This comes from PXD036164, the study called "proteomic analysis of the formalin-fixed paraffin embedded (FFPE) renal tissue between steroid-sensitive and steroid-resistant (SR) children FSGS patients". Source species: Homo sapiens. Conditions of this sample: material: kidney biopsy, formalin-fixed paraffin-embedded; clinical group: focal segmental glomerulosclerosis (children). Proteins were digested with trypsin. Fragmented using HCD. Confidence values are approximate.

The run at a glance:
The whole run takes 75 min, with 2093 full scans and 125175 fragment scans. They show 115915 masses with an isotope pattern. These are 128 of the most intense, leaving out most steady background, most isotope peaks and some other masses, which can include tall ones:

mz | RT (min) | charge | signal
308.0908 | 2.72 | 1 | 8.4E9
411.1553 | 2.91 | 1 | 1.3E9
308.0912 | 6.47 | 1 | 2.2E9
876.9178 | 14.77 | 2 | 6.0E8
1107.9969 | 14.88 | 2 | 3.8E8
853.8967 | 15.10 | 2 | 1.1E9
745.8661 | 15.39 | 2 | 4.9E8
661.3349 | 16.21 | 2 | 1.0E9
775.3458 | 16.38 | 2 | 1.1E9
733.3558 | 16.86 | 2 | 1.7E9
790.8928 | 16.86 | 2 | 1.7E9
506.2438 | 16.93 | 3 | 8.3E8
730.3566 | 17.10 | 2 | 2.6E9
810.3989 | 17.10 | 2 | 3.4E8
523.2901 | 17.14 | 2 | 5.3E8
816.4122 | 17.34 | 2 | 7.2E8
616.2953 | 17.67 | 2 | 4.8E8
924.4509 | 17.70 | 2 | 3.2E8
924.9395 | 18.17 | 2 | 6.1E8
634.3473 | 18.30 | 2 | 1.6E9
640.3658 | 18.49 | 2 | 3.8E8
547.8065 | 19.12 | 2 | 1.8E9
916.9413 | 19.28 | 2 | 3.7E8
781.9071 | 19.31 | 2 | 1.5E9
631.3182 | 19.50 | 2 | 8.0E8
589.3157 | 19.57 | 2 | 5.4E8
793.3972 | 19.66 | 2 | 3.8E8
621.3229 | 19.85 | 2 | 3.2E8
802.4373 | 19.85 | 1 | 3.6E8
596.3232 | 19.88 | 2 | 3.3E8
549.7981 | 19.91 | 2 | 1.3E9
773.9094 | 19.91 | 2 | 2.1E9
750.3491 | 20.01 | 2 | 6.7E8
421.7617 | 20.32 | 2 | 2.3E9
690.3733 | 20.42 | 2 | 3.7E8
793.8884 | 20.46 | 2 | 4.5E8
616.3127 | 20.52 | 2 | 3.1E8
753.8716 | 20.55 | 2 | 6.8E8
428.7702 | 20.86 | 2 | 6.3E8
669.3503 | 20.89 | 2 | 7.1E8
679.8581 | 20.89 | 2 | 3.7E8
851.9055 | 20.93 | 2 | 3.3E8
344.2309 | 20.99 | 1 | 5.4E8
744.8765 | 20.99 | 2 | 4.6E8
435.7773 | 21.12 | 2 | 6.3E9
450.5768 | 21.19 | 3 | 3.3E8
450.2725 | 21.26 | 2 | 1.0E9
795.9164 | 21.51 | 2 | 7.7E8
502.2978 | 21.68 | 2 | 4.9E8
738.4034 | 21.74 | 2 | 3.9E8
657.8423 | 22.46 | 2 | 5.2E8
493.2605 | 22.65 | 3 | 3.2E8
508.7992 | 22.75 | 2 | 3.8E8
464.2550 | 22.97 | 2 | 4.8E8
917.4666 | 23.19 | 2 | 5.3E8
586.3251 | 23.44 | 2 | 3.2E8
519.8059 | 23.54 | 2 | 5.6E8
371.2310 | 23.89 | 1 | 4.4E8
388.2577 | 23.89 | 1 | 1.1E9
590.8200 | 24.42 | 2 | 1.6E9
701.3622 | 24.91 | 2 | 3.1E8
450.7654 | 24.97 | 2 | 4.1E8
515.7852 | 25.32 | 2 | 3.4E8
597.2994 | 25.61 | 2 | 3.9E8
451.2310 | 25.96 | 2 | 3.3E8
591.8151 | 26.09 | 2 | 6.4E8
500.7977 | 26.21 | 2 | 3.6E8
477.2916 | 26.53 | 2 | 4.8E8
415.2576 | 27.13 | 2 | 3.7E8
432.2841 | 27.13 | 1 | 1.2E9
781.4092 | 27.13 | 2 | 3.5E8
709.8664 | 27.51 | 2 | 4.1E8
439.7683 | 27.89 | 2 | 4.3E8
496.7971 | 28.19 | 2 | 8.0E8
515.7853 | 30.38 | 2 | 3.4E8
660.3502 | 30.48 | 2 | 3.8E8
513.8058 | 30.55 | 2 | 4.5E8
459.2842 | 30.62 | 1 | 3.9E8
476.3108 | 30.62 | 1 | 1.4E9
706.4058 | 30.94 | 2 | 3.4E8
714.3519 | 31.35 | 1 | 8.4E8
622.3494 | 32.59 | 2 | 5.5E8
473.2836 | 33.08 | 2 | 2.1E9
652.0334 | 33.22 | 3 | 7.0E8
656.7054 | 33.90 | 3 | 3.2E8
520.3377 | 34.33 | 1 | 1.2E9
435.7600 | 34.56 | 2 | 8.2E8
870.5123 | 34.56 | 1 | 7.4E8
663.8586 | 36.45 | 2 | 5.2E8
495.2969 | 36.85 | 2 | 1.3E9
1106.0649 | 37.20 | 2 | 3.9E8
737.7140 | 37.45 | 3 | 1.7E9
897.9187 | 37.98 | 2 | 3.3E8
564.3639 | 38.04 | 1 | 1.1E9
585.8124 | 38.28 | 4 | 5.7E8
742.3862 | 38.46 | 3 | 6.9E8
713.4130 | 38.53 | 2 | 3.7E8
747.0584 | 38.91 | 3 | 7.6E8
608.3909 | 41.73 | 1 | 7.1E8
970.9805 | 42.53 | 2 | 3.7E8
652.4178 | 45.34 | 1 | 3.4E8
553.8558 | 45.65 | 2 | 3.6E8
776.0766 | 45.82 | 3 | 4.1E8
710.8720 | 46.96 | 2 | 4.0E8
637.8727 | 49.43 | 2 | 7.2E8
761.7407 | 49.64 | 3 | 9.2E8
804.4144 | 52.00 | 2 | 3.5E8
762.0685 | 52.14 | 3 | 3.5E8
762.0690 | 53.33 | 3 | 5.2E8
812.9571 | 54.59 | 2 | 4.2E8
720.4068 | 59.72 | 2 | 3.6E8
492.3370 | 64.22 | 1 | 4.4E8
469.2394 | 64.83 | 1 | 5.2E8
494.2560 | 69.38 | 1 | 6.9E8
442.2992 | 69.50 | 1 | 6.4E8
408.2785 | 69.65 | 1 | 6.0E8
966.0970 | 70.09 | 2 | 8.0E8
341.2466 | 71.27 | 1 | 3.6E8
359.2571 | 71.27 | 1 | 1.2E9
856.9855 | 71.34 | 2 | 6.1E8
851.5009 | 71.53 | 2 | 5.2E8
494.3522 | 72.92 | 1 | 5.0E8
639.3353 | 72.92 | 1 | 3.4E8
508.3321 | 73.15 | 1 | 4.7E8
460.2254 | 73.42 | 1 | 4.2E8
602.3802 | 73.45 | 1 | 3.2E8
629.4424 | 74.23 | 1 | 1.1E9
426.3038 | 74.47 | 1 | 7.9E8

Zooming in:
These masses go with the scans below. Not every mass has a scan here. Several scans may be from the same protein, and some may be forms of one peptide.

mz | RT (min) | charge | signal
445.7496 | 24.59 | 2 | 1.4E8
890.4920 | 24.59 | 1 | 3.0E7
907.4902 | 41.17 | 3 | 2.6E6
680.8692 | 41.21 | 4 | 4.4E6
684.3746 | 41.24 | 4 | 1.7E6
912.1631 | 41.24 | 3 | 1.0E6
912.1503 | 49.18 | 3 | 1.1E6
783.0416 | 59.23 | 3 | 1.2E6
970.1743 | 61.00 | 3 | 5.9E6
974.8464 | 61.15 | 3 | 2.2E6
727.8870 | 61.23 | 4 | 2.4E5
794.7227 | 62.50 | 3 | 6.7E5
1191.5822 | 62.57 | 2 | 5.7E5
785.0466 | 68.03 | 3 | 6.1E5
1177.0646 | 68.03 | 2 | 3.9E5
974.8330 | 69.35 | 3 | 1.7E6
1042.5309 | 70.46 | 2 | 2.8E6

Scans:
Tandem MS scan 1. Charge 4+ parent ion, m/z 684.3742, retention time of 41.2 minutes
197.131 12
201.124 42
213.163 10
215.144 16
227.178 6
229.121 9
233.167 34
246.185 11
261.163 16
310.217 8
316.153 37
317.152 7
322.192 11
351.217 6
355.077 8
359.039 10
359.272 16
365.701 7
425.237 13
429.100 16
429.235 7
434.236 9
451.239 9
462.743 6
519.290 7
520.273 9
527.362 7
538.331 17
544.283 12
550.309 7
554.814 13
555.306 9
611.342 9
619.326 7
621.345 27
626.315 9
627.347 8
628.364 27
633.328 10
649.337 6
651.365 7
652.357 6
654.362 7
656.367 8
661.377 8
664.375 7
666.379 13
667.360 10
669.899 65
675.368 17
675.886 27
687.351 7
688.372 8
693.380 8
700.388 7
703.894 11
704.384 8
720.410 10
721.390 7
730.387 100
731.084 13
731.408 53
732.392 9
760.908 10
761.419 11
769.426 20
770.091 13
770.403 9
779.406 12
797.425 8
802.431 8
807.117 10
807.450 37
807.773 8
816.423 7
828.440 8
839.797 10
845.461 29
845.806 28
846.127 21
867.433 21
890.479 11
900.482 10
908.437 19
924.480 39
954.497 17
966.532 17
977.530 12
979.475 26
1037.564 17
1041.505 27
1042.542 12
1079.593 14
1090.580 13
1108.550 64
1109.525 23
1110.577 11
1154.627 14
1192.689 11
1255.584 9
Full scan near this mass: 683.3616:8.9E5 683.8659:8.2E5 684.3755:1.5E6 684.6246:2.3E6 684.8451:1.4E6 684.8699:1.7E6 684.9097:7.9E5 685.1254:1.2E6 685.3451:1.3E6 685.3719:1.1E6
Matched peaks:
633.328,y7
730.387,y8
365.701,y8^2
867.433,y9
434.236,y9^2
924.480,y10
462.743,y10^2
1037.564,y11
519.290,y11^2
611.342,y13^2
675.368,y15^2
703.894,y16^2
760.908,y17^2
664.375,y21^3
731.084,y23^3
769.426,y24^3
807.117,y25^3
845.461,y26^3
201.124,b2
316.153,b3
429.235,b4
693.380,b13^2
1090.580,y12-H2O
666.379,y15-H2O^2
1042.542,b21-H2O^2
Interpretation: SLDLDISK[Dimethyl]TNVNGGAIALGHPLGGSGSR (very weak, 35%)
Source protein: 3-ketoacyl-CoA thiolase, mitochondrial (ACAA2, P42765), if the peptide is right

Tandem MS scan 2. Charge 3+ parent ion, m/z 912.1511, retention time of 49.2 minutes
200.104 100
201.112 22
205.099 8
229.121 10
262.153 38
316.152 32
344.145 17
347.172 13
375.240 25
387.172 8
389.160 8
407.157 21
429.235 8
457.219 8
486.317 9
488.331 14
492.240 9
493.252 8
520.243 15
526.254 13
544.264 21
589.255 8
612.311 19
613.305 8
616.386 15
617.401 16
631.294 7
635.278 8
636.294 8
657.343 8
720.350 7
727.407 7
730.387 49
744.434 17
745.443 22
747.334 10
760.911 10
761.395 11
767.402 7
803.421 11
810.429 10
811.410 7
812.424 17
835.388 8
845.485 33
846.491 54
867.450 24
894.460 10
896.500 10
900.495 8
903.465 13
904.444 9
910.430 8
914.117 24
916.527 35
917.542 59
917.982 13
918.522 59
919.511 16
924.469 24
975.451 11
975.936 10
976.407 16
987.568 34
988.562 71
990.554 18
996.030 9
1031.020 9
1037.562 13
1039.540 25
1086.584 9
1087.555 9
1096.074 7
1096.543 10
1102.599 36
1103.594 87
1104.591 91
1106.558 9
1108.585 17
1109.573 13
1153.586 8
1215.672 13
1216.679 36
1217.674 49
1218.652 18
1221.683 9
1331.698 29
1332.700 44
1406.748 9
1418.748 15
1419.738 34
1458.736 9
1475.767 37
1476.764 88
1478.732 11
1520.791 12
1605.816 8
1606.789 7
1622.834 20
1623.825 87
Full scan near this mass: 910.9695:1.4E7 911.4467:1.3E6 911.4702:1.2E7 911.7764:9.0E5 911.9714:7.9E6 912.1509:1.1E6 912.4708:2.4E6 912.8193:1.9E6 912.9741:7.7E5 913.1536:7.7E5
Matched peaks:
262.153,y2
520.243,y6
730.387,y8
867.450,y9
924.469,y10
1037.562,y11
1108.585,y12
1221.683,y13
1406.748,y16
1520.791,y17
760.911,y17^2
810.429,y18^2
917.982,y20^2
996.030,y21^2
1039.540,y22^2
1096.074,y23^2
1153.586,y24^2
316.152,b3
429.235,b4
544.264,b5
657.343,b6
1331.698,y15-H2O
1332.700,y15-NH3
1031.020,y22-NH3^2
1087.555,y23-NH3^2
526.254,b5-H2O
344.145,int. DLD
Interpretation: SLDLDISK[Formyl]TNVNGGAIALGHPLGGSGSR (strong, 90%)
Source protein: 3-ketoacyl-CoA thiolase, mitochondrial (ACAA2, P42765)

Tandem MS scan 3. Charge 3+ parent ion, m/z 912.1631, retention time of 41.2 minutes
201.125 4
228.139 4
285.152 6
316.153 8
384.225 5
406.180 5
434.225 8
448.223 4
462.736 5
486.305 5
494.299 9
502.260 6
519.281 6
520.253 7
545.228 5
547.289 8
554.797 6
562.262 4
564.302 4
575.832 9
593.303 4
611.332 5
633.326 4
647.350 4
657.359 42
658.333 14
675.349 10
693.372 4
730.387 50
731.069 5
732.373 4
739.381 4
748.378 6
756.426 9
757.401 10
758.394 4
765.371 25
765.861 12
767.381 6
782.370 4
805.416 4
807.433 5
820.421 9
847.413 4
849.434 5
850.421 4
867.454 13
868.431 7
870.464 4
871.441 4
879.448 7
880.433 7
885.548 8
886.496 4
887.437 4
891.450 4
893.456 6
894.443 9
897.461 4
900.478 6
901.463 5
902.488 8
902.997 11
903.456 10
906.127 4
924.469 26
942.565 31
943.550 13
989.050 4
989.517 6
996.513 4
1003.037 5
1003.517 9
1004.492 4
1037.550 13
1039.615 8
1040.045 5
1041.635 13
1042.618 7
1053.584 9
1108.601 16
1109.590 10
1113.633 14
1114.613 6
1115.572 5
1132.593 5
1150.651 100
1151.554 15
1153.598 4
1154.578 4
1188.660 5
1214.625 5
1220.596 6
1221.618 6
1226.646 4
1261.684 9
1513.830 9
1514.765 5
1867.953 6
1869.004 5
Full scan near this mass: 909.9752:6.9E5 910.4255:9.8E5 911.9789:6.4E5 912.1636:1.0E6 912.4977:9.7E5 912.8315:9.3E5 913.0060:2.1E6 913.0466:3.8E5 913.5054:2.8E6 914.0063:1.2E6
Matched peaks: -
Interpretation: unidentified

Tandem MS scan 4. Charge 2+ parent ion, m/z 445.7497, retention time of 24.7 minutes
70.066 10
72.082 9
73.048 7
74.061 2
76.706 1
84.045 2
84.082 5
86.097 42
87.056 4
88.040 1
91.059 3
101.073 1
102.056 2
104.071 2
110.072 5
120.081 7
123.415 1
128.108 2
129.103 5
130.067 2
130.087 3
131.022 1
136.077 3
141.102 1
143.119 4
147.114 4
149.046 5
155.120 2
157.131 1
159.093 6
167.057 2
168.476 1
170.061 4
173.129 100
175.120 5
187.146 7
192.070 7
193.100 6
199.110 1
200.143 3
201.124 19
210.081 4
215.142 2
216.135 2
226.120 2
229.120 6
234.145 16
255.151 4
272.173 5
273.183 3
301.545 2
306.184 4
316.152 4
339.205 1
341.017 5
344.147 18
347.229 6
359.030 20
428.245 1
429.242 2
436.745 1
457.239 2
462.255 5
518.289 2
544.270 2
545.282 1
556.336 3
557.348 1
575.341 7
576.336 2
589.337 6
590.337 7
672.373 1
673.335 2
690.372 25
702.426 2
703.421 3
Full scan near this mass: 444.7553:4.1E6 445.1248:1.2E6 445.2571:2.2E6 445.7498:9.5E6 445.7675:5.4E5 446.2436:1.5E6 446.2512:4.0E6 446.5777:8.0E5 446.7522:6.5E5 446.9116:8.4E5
Against scan 2, the neutral mass is about 1843.95 Da lighter. Shared peaks include scan 2's b3, b4 and b5.
Matched peaks:
147.114,y1
234.145,y2
347.229,y3
462.255,y4
575.341,y5
690.372,y6
201.124,b2
316.152,b3
429.242,b4
544.270,b5
129.103,y1-H2O
130.087,y1-NH3
216.135,y2-H2O
673.335,y6-NH3
173.129,a2
436.745,prec-H2O^2
229.120,int. LD
344.147,int. DLD
84.082,immonium K-NH3
86.097,immonium L/I
88.040,immonium D
Interpretation: SLDLDISK (very strong, 99%)
Source protein: 3-ketoacyl-CoA thiolase, mitochondrial (ACAA2, P42765)

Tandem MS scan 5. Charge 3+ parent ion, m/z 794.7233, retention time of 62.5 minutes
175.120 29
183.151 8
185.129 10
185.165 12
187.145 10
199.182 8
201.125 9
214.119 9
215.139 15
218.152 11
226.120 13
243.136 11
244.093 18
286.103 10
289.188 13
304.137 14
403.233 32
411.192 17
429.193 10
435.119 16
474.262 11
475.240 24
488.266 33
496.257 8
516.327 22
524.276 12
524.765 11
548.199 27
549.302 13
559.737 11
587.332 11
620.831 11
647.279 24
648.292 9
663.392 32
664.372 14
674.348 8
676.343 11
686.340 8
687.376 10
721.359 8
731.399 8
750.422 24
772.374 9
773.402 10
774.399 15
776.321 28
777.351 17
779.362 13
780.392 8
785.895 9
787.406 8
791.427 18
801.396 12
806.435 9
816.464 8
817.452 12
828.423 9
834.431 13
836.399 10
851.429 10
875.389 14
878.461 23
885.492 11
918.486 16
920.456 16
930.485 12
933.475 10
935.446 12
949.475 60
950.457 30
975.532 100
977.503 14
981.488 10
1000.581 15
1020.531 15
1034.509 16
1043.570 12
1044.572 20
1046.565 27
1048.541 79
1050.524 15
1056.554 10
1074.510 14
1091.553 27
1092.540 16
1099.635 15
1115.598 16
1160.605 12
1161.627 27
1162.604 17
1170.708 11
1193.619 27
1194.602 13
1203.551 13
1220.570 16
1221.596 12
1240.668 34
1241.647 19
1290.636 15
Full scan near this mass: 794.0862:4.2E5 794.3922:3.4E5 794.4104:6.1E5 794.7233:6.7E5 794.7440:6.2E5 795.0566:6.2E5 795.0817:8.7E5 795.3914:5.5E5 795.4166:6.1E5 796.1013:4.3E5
Matched peaks:
175.120,y1
403.233,y3
474.262,y4
750.422,y6
878.461,y7
975.532,y8
488.266,y8^2
1046.565,y9
1193.619,y10
435.119,b3
548.199,b4
647.279,b5
776.321,b6
875.389,b7
Interpretation: [Carbamidomethyl]-DM[Oxidation]DLVEVNEAFAPQYLAVER (moderate, 70%)
Source protein: 3-ketoacyl-CoA thiolase, mitochondrial (ACAA2, P42765), if the peptide is right

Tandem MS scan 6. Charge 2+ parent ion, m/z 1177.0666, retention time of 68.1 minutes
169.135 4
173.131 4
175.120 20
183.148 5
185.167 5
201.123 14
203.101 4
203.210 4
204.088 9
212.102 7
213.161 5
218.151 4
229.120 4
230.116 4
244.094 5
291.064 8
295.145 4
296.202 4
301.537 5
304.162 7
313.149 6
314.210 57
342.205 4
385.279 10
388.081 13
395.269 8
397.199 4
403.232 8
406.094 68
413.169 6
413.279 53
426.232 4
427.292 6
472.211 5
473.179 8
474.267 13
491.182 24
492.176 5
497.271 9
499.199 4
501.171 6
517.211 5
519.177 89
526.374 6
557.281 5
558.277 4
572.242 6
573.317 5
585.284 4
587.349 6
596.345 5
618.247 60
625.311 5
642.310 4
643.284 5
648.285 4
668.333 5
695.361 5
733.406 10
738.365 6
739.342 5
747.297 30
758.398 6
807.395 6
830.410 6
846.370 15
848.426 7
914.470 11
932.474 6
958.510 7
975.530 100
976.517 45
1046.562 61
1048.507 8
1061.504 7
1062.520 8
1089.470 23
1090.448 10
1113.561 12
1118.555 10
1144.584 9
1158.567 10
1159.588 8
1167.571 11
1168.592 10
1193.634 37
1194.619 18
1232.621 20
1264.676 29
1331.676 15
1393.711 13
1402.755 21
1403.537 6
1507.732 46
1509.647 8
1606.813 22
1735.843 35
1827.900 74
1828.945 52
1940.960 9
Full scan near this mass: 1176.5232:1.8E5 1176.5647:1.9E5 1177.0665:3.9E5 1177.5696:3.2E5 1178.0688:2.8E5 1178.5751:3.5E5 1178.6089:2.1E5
Matched peaks:
175.120,y1
304.162,y2
403.232,y3
474.267,y4
587.349,y5
975.530,y8
1046.562,y9
1193.634,y10
1264.676,y11
1393.711,y12
1507.732,y13
1606.813,y14
1735.843,y15
291.064,b2
406.094,b3
519.177,b4
618.247,b5
747.297,b6
846.370,b7
958.510,y8-NH3
388.081,b3-H2O
501.171,b4-H2O
491.182,a4
185.167,int. LV-CO
201.123,int. DL-CO
213.161,int. LV
229.120,int. DL
244.094,int. NE
342.205,int. LVE
Interpretation: [Formyl]-DM[Oxidation]DLVEVNEAFAPQYLAVER (strong, 90%)
Source protein: 3-ketoacyl-CoA thiolase, mitochondrial (ACAA2, P42765)

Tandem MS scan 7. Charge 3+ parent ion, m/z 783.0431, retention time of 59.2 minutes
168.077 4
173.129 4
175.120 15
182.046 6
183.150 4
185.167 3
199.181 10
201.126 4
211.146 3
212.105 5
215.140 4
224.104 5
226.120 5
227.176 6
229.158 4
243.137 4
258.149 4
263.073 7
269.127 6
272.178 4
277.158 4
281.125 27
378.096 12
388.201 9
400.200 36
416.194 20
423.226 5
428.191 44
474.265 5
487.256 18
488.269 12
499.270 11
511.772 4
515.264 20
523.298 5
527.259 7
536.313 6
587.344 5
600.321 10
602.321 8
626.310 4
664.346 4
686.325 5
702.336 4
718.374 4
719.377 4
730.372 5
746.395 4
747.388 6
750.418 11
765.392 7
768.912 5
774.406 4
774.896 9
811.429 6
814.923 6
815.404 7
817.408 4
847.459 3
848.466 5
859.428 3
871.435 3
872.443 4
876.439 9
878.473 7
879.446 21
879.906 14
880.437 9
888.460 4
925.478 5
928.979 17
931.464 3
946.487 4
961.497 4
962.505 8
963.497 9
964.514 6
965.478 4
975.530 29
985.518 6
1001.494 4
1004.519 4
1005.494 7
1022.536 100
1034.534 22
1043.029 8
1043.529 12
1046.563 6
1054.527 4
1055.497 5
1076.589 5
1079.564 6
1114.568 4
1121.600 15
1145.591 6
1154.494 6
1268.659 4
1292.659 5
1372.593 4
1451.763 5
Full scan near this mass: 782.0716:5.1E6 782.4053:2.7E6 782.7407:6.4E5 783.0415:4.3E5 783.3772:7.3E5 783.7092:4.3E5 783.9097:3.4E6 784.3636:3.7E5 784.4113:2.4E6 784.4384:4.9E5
Relative to scan 6, this peptide measures about 6.01 Da lighter. Shared peaks include scan 6's y1, y4, y5, y8 and y9.
Matched peaks:
175.120,y1
474.265,y4
587.344,y5
750.418,y6
878.473,y7
975.530,y8
488.269,y8^2
1046.563,y9
928.979,y16^2
985.518,y17^2
1043.029,y18^2
263.073,b2
378.096,b3
1372.593,b12
515.264,y9-NH3^2
1043.529,y18^2 13C
Interpretation: DM[Oxidation]DLVEVNEAFAPQYLAVER and a sodium ion in place of a proton (+21.982 Da), position not fixed by the fragments (strong, 90%)
Source protein: 3-ketoacyl-CoA thiolase, mitochondrial (ACAA2, P42765)

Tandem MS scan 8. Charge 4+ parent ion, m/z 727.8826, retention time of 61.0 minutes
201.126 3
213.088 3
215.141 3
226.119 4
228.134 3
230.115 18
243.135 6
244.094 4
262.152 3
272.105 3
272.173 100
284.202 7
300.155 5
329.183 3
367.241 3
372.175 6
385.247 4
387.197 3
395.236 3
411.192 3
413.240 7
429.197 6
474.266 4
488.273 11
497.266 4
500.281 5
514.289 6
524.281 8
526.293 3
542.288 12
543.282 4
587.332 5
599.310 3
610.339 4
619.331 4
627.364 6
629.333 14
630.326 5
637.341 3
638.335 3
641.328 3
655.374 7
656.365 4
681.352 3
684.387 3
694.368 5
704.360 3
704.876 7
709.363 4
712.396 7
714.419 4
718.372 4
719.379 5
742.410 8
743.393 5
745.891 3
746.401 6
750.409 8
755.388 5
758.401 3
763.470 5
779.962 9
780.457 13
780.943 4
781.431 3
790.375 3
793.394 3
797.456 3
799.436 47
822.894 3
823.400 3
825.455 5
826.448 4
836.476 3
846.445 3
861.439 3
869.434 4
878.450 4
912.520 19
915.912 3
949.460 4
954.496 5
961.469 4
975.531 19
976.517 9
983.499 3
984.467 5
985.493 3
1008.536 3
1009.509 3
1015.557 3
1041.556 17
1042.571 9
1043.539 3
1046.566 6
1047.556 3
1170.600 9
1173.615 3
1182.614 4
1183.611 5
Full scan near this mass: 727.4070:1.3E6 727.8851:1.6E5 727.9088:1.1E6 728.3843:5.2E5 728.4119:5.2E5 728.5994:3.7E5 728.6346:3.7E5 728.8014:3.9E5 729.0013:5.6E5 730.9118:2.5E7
Matched peaks:
474.266,y4
750.409,y6
975.531,y8
488.273,y8^2
1046.566,y9
329.183,b4
846.445,b8
961.469,b9
1173.615,b11
758.401,b14^2
861.439,y7-NH3
Interpretation: AGLSLK[Methyl]DM[Oxidation]DLVEVNEAFAPQYLAVER (very weak, 30%) or AGLSLKD[Methyl]M[Oxidation]DLVEVNEAFAPQYLAVER (very weak, 10%)
Too few site-determining ions to place the modification firmly.
Source protein: 3-ketoacyl-CoA thiolase, mitochondrial (ACAA2, P42765), if the peptide is right

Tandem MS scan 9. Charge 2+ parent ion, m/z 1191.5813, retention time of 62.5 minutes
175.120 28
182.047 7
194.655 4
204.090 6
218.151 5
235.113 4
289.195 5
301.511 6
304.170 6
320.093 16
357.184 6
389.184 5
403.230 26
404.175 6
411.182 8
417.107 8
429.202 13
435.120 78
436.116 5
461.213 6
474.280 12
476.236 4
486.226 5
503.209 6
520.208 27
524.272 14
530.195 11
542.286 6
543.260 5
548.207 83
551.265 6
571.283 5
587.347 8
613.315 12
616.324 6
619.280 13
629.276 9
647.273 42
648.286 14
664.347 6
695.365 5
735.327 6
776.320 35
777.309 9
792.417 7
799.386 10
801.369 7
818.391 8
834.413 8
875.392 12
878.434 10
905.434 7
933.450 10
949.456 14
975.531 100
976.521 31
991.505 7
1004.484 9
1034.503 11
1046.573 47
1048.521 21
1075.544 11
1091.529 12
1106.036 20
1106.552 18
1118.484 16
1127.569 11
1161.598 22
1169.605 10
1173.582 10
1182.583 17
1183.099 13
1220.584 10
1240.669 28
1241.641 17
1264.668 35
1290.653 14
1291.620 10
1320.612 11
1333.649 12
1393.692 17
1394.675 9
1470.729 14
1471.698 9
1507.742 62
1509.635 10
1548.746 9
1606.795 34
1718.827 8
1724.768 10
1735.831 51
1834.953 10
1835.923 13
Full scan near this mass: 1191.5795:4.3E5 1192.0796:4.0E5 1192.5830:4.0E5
Compared with scan 6, the neutral mass is about 29.03 Da heavier. Shared peaks include scan 6's y5, y8, y9, y11, y12, y13, y14 and y15. Moved by the same mass: scan 6's b2 to 320.093, b3 to 435.120, b4 to 548.207, b5 to 647.273, b6 to 776.320.
Matched peaks:
175.120,y1
403.230,y3
587.347,y5
975.531,y8
1046.573,y9
1264.668,y11
1393.692,y12
1507.742,y13
1606.795,y14
1735.831,y15
1834.953,y16
320.093,b2
435.120,b3
548.207,b4
647.273,b5
776.320,b6
875.392,b7
1118.484,b9
1718.827,y15-NH3
417.107,b3-H2O
530.195,b4-H2O
520.208,a4
619.280,a5
1182.583,prec-H2O^2
389.184,int. PQY
Interpretation: [Carbamidomethyl]-DM[Oxidation]DLVEVNEAFAPQYLAVER (strong, 90%)
Source protein: 3-ketoacyl-CoA thiolase, mitochondrial (ACAA2, P42765)

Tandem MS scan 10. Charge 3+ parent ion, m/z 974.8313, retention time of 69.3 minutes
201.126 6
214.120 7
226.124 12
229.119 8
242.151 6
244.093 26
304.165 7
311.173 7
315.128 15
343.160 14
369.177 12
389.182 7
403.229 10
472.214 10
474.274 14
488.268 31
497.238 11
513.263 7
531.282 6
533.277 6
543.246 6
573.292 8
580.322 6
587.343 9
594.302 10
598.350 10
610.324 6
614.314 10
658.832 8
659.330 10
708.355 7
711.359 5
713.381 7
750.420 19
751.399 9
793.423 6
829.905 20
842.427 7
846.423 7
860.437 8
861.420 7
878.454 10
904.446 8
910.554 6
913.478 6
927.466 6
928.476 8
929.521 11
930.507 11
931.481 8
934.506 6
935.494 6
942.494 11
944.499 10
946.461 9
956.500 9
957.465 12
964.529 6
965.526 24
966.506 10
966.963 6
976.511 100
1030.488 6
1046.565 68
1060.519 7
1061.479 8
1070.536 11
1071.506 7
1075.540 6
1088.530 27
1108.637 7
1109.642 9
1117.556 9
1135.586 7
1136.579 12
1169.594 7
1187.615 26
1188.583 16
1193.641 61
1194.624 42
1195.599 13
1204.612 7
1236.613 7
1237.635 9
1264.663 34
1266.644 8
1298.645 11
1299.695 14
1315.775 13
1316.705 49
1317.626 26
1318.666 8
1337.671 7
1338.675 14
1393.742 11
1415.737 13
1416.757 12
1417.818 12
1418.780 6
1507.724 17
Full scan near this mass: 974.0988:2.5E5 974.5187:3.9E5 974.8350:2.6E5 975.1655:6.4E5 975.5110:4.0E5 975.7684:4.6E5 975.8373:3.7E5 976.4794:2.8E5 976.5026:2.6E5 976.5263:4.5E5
Compared with scan 6, the neutral mass is about 569.35 Da heavier. Recurring here: that scan's y2, y3, y4, y5, y9, y10, y11 and y13. Shifted by that mass: that scan's b4 to 1088.530 (b10 here), b5 to 1187.615 (b11 here), b7 to 1415.737 (b13 here).
Matched peaks:
304.165,y2
403.229,y3
474.274,y4
587.343,y5
750.420,y6
488.268,y8^2
1046.565,y9
1193.641,y10
1264.663,y11
1507.724,y13
242.151,b3
598.350,b6
713.381,b7
1088.530,b10
1187.615,b11
594.302,b11^2
658.832,b12^2
1415.737,b13
708.355,b13^2
829.905,b15^2
965.526,y17-H2O^2
311.173,b4-H2O
1070.536,b10-H2O
1071.506,b10-NH3
1169.594,b11-H2O
1298.645,b12-H2O
315.128,int. NEA
343.160,int. EVN
389.182,int. PQY
659.330,b12^2 13C
Interpretation: AGLSLK[Formyl]DM[Oxidation]DLVEVNEAFAPQYLAVER (strong, 85%)
Source protein: 3-ketoacyl-CoA thiolase, mitochondrial (ACAA2, P42765)

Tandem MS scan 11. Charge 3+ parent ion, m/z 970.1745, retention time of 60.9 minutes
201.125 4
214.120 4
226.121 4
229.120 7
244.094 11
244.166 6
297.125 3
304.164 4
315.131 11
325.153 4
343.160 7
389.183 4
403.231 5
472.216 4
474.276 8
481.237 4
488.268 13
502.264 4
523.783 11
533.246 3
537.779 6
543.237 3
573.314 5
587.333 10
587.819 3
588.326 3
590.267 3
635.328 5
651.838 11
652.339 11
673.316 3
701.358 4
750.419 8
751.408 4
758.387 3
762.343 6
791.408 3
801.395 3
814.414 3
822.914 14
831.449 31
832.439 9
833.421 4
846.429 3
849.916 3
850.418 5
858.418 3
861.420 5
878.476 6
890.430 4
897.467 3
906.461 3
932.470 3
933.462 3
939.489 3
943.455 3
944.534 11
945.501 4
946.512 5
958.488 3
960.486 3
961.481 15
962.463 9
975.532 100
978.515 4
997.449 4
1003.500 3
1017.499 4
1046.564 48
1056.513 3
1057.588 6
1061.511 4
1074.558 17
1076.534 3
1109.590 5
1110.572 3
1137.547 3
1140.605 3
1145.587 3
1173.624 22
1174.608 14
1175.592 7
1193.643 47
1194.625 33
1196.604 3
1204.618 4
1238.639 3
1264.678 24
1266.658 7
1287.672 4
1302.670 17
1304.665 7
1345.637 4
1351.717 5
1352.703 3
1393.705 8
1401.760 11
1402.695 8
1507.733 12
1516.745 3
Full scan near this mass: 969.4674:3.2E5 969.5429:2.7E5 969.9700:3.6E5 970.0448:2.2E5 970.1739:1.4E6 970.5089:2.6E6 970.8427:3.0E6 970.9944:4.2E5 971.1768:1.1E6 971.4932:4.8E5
Matched peaks:
304.164,y2
403.231,y3
474.276,y4
750.419,y6
878.476,y7
975.532,y8
488.268,y8^2
1046.564,y9
523.783,y9^2
1193.643,y10
1264.678,y11
1393.705,y12
1507.733,y13
832.439,b8
961.481,b9
481.237,b9^2
1074.558,b10
537.779,b10^2
1173.624,b11
1302.670,b12
651.838,b12^2
701.358,b13^2
758.387,b14^2
822.914,b15^2
858.418,b16^2
229.120,y4-NH3^2
958.488,y8-NH3
814.414,b8-H2O
897.467,b9-CH4SO
943.455,b9-H2O
849.916,b16-NH3^2
201.125,int. LS
214.120,int. VN
226.121,int. PQ
244.094,int. NE
315.131,int. NEA
325.153,int. EVN-H2O
343.160,int. EVN
389.183,int. PQY
652.339,b12^2 13C
850.418,b16-NH3^2 13C
Interpretation: AGLSLKDM[Oxidation]D[Methyl]LVEVNEAFAPQYLAVER (weak, 40%) or AGLSLK[Methyl]DM[Oxidation]DLVEVNEAFAPQYLAVER (very weak, 35%) or AGLSLKD[Methyl]M[Oxidation]DLVEVNEAFAPQYLAVER (very weak, 10%)
Too few site-determining ions to place the modification firmly.
Source protein: 3-ketoacyl-CoA thiolase, mitochondrial (ACAA2, P42765)

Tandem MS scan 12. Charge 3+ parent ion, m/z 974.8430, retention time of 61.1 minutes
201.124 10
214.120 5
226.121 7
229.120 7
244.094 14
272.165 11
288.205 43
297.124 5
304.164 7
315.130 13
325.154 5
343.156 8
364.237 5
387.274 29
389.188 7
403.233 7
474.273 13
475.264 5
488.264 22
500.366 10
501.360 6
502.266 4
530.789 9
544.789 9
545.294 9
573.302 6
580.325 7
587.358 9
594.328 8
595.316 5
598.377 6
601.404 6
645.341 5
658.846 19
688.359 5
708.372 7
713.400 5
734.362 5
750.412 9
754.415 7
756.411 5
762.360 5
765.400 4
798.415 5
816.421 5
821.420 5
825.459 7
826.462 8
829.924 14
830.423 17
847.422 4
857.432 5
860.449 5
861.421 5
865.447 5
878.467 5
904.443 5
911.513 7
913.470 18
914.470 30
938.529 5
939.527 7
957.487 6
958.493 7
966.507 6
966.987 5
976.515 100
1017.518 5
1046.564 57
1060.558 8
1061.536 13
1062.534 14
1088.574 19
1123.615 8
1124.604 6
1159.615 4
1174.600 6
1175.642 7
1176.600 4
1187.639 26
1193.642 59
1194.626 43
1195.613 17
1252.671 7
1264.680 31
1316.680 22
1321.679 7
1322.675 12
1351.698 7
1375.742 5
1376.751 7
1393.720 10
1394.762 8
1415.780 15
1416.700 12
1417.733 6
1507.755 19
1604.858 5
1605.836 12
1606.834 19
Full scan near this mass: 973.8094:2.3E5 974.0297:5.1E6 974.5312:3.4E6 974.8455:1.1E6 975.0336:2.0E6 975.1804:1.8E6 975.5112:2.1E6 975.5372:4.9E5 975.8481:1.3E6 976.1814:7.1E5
Same precursor as scan 10, but 8 min earlier. A modification may sit on another residue here, which would move the fragments between the two sites. Shared peaks include that scan's y3, y4, y6, y8^2, y9, y10, y11 and y13.
Matched peaks:
304.164,y2
403.233,y3
474.273,y4
587.358,y5
750.412,y6
878.467,y7
488.264,y8^2
1046.564,y9
1193.642,y10
1264.680,y11
1393.720,y12
1507.755,y13
1606.834,y14
860.449,b8
1088.574,b10
544.789,b10^2
1187.639,b11
594.328,b11^2
1316.680,b12
658.846,b12^2
1415.780,b13
708.372,b13^2
765.400,b14^2
829.924,b15^2
865.447,b16^2
229.120,y4-NH3^2
958.493,y8-NH3
1175.642,y10-H2O
1176.600,y10-NH3
688.359,y12-H2O^2
1417.733,y25-NH3^2
957.487,b9-H2O
756.411,b14-H2O^2
821.420,b15-NH3^2
315.130,int. NEA
502.266,int. PQYL
545.294,b10^2 13C
830.423,b15^2 13C
Interpretation: AGLSLK[Dimethyl]DM[Oxidation]DLVEVNEAFAPQYLAVER (moderate, 80%)
Source protein: 3-ketoacyl-CoA thiolase, mitochondrial (ACAA2, P42765), if the peptide is right

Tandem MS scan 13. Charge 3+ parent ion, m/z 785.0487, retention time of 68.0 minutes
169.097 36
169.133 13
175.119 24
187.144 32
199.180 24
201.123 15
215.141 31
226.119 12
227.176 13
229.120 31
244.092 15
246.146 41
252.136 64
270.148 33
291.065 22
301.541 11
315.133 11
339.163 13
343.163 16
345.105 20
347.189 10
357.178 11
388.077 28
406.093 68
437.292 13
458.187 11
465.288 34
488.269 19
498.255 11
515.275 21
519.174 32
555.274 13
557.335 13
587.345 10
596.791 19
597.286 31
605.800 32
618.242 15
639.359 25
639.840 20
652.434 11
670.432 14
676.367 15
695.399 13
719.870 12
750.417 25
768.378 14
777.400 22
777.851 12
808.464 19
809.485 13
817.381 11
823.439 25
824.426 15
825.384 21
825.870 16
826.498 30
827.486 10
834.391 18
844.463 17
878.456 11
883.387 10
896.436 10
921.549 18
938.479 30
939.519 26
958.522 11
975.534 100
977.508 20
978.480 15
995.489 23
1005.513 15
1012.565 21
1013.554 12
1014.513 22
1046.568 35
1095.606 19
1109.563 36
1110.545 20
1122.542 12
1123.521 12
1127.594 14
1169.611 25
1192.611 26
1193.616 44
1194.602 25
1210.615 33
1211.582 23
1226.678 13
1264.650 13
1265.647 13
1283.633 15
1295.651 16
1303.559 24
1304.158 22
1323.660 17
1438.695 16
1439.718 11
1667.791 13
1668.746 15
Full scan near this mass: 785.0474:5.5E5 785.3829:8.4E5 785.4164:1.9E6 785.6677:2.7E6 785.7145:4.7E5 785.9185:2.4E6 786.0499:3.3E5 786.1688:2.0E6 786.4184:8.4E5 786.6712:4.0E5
Same neutral mass as scan 6, at another charge and at about the same time. The peaks in common include scan 6's b4, b5, y1, y5, y8, y9, y10 and y11.
Matched peaks:
175.119,y1
587.345,y5
750.417,y6
878.456,y7
975.534,y8
488.269,y8^2
1046.568,y9
1193.616,y10
1264.650,y11
291.065,b2
406.093,b3
519.174,b4
618.242,b5
229.120,y4-NH3^2
515.275,y9-NH3^2
388.077,b3-H2O
343.163,int. EVN
1265.647,y11 13C
Interpretation: [Formyl]-DM[Oxidation]DLVEVNEAFAPQYLAVER (strong, 85%)
Source protein: 3-ketoacyl-CoA thiolase, mitochondrial (ACAA2, P42765)

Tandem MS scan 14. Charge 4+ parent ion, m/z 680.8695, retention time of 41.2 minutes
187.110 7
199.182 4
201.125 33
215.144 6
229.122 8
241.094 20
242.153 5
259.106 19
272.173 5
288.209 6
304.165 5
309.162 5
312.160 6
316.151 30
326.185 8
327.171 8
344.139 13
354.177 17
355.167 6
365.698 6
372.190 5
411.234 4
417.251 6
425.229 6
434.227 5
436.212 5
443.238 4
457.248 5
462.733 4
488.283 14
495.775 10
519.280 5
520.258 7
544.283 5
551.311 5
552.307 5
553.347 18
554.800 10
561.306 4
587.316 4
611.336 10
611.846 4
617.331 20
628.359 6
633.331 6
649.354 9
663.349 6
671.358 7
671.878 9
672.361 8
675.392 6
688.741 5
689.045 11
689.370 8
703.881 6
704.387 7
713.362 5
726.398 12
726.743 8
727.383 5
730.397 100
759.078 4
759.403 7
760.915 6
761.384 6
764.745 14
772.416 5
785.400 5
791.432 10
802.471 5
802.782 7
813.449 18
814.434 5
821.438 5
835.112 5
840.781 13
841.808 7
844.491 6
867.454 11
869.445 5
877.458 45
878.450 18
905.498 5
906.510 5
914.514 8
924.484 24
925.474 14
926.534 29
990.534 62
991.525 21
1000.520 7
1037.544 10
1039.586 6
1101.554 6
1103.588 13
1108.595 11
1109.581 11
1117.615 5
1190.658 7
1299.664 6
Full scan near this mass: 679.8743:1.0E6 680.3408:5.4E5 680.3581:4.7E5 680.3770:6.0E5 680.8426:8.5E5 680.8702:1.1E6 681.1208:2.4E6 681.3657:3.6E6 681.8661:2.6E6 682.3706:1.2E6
Matched peaks: -
Interpretation: unassigned

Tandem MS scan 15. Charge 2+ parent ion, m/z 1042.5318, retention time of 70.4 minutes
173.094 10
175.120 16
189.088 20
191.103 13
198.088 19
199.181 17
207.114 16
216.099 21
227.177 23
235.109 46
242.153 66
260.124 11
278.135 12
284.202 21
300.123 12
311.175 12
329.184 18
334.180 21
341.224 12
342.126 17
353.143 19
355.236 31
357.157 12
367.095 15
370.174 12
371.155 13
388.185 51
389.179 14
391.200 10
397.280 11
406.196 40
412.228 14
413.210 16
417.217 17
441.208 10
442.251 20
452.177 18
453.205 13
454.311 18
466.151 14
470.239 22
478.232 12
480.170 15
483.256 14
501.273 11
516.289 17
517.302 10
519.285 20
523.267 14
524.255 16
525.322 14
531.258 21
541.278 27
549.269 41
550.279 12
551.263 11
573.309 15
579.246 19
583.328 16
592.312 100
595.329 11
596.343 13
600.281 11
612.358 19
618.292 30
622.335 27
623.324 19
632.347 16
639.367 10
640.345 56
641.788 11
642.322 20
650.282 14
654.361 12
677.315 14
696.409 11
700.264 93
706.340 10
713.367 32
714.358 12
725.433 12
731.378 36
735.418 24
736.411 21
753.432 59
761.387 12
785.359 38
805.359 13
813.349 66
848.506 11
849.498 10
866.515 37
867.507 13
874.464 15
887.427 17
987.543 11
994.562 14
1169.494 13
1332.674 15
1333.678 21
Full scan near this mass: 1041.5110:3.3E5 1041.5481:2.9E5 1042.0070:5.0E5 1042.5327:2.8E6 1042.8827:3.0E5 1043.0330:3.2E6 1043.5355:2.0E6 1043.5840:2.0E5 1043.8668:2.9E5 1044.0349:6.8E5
Matched peaks:
191.103,y2
278.135,y3
406.196,y4
519.285,y5
235.109,b2
334.180,b3
391.200,b4
478.232,b5
549.269,b6
700.264,b7
813.349,b8
1169.494,b13
173.094,y2-H2O
260.124,y3-H2O
388.185,y4-H2O
501.273,y5-H2O
531.258,b6-H2O
207.114,a2
785.359,a8
198.088,int. GSA-H2O
216.099,int. GSA
242.153,int. GIA
311.175,int. IQS-H2O
329.184,int. IQS
355.236,int. IIQ
367.095,int. GSAC[Trioxidation]
397.280,int. IAVI
Interpretation: YAVGSAC[Trioxidation]IGGGQGIAVIIQSTA (strong, 90%)
Source protein: 3-ketoacyl-CoA thiolase, mitochondrial (ACAA2, P42765)

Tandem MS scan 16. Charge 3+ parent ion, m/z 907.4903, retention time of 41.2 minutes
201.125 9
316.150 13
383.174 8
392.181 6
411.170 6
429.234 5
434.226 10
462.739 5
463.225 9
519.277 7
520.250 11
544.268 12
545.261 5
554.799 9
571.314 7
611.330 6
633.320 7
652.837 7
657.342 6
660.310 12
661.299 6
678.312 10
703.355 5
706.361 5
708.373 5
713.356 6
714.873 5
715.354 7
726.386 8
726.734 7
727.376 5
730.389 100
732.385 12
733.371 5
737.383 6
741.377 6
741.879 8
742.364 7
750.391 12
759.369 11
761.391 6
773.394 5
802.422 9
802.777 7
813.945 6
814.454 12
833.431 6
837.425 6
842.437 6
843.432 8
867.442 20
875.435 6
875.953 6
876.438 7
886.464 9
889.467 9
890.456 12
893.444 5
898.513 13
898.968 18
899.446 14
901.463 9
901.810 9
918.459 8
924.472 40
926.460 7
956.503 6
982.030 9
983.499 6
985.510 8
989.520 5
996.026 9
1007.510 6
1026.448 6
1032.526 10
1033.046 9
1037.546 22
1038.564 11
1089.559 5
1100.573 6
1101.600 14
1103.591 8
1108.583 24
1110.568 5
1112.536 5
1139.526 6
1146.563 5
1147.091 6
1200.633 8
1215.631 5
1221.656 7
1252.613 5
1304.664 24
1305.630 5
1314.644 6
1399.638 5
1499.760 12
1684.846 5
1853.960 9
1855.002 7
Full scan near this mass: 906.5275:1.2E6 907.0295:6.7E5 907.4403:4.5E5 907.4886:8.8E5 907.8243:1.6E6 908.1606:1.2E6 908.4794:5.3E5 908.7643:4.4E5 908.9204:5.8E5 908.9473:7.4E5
Against scan 2, the neutral mass is about 13.98 Da lighter. Recurring here: scan 2's b6, y6, y8, y9, y10, y11, y12 and y13.
Matched peaks:
463.225,y5
520.250,y6
633.320,y7
730.389,y8
867.442,y9
434.226,y9^2
924.472,y10
462.739,y10^2
1037.546,y11
519.277,y11^2
1108.583,y12
554.799,y12^2
1221.656,y13
611.330,y13^2
201.125,b2
316.150,b3
429.234,b4
544.268,b5
657.342,b6
1101.600,b10
1200.633,b11
714.873,b14^2
1499.760,b15
750.391,b15^2
842.437,b17^2
1853.960,b19
996.026,b20^2
713.356,y8-NH3
706.361,b14-NH3^2
741.377,b15-H2O^2
741.879,b15-NH3^2
833.431,b17-H2O^2
901.463,prec-H2O^3
901.810,prec-NH3^3
Interpretation: SLDLDISK[Methyl]TNVNGGAIALGHPLGGSGSR (moderate, 65%) or SLDLD[Methyl]ISKTNVNGGAIALGHPLGGSGSR (very weak, 5%)
Too few site-determining ions to place the modification firmly.
Source protein: 3-ketoacyl-CoA thiolase, mitochondrial (ACAA2, P42765), if the peptide is right

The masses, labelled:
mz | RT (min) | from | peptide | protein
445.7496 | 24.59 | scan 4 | SLDLDISK | ACAA2
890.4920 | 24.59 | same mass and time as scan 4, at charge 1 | SLDLDISK | ACAA2
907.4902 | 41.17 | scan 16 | SLDLDISK[Methyl]TNVNGGAIALGHPLGGSGSR (uncertain) | ACAA2, if the peptide is right
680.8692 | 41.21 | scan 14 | unlabelled | -
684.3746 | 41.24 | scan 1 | SLDLDISK[Dimethyl]TNVNGGAIALGHPLGGSGSR (only a guess) | ACAA2, if the peptide is right
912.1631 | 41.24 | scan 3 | unlabelled | -
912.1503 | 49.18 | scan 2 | SLDLDISK[Formyl]TNVNGGAIALGHPLGGSGSR | ACAA2
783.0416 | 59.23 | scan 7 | DM[Oxidation]DLVEVNEAFAPQYLAVER with a sodium ion in place of a proton (+21.982 Da) (unlocalised) | ACAA2
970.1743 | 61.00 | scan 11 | AGLSLKDM[Oxidation]D[Methyl]LVEVNEAFAPQYLAVER (site uncertain) | ACAA2
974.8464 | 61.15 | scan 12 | AGLSLK[Dimethyl]DM[Oxidation]DLVEVNEAFAPQYLAVER (uncertain) | ACAA2, if the peptide is right
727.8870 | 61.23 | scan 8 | AGLSLK[Methyl]DM[Oxidation]DLVEVNEAFAPQYLAVER (only a guess) | ACAA2, if the peptide is right
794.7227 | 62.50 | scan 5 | [Carbamidomethyl]-DM[Oxidation]DLVEVNEAFAPQYLAVER (uncertain) | ACAA2, if the peptide is right
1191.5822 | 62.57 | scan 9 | [Carbamidomethyl]-DM[Oxidation]DLVEVNEAFAPQYLAVER | ACAA2
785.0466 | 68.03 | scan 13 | [Formyl]-DM[Oxidation]DLVEVNEAFAPQYLAVER | ACAA2
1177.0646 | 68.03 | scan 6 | [Formyl]-DM[Oxidation]DLVEVNEAFAPQYLAVER | ACAA2
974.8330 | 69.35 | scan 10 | AGLSLK[Formyl]DM[Oxidation]DLVEVNEAFAPQYLAVER | ACAA2
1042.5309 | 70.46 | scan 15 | YAVGSAC[Trioxidation]IGGGQGIAVIIQSTA | ACAA2

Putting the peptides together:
- Scans 2, 4, 6, 7, 9, 10, 11, 13 and 15: 5 peptides of 3-ketoacyl-CoA thiolase, mitochondrial (ACAA2, P42765). These scans cover residues 307-360 and 376-397 of its 397 residues. Scans 1, 5, 8, 12 and 16 may belong here too.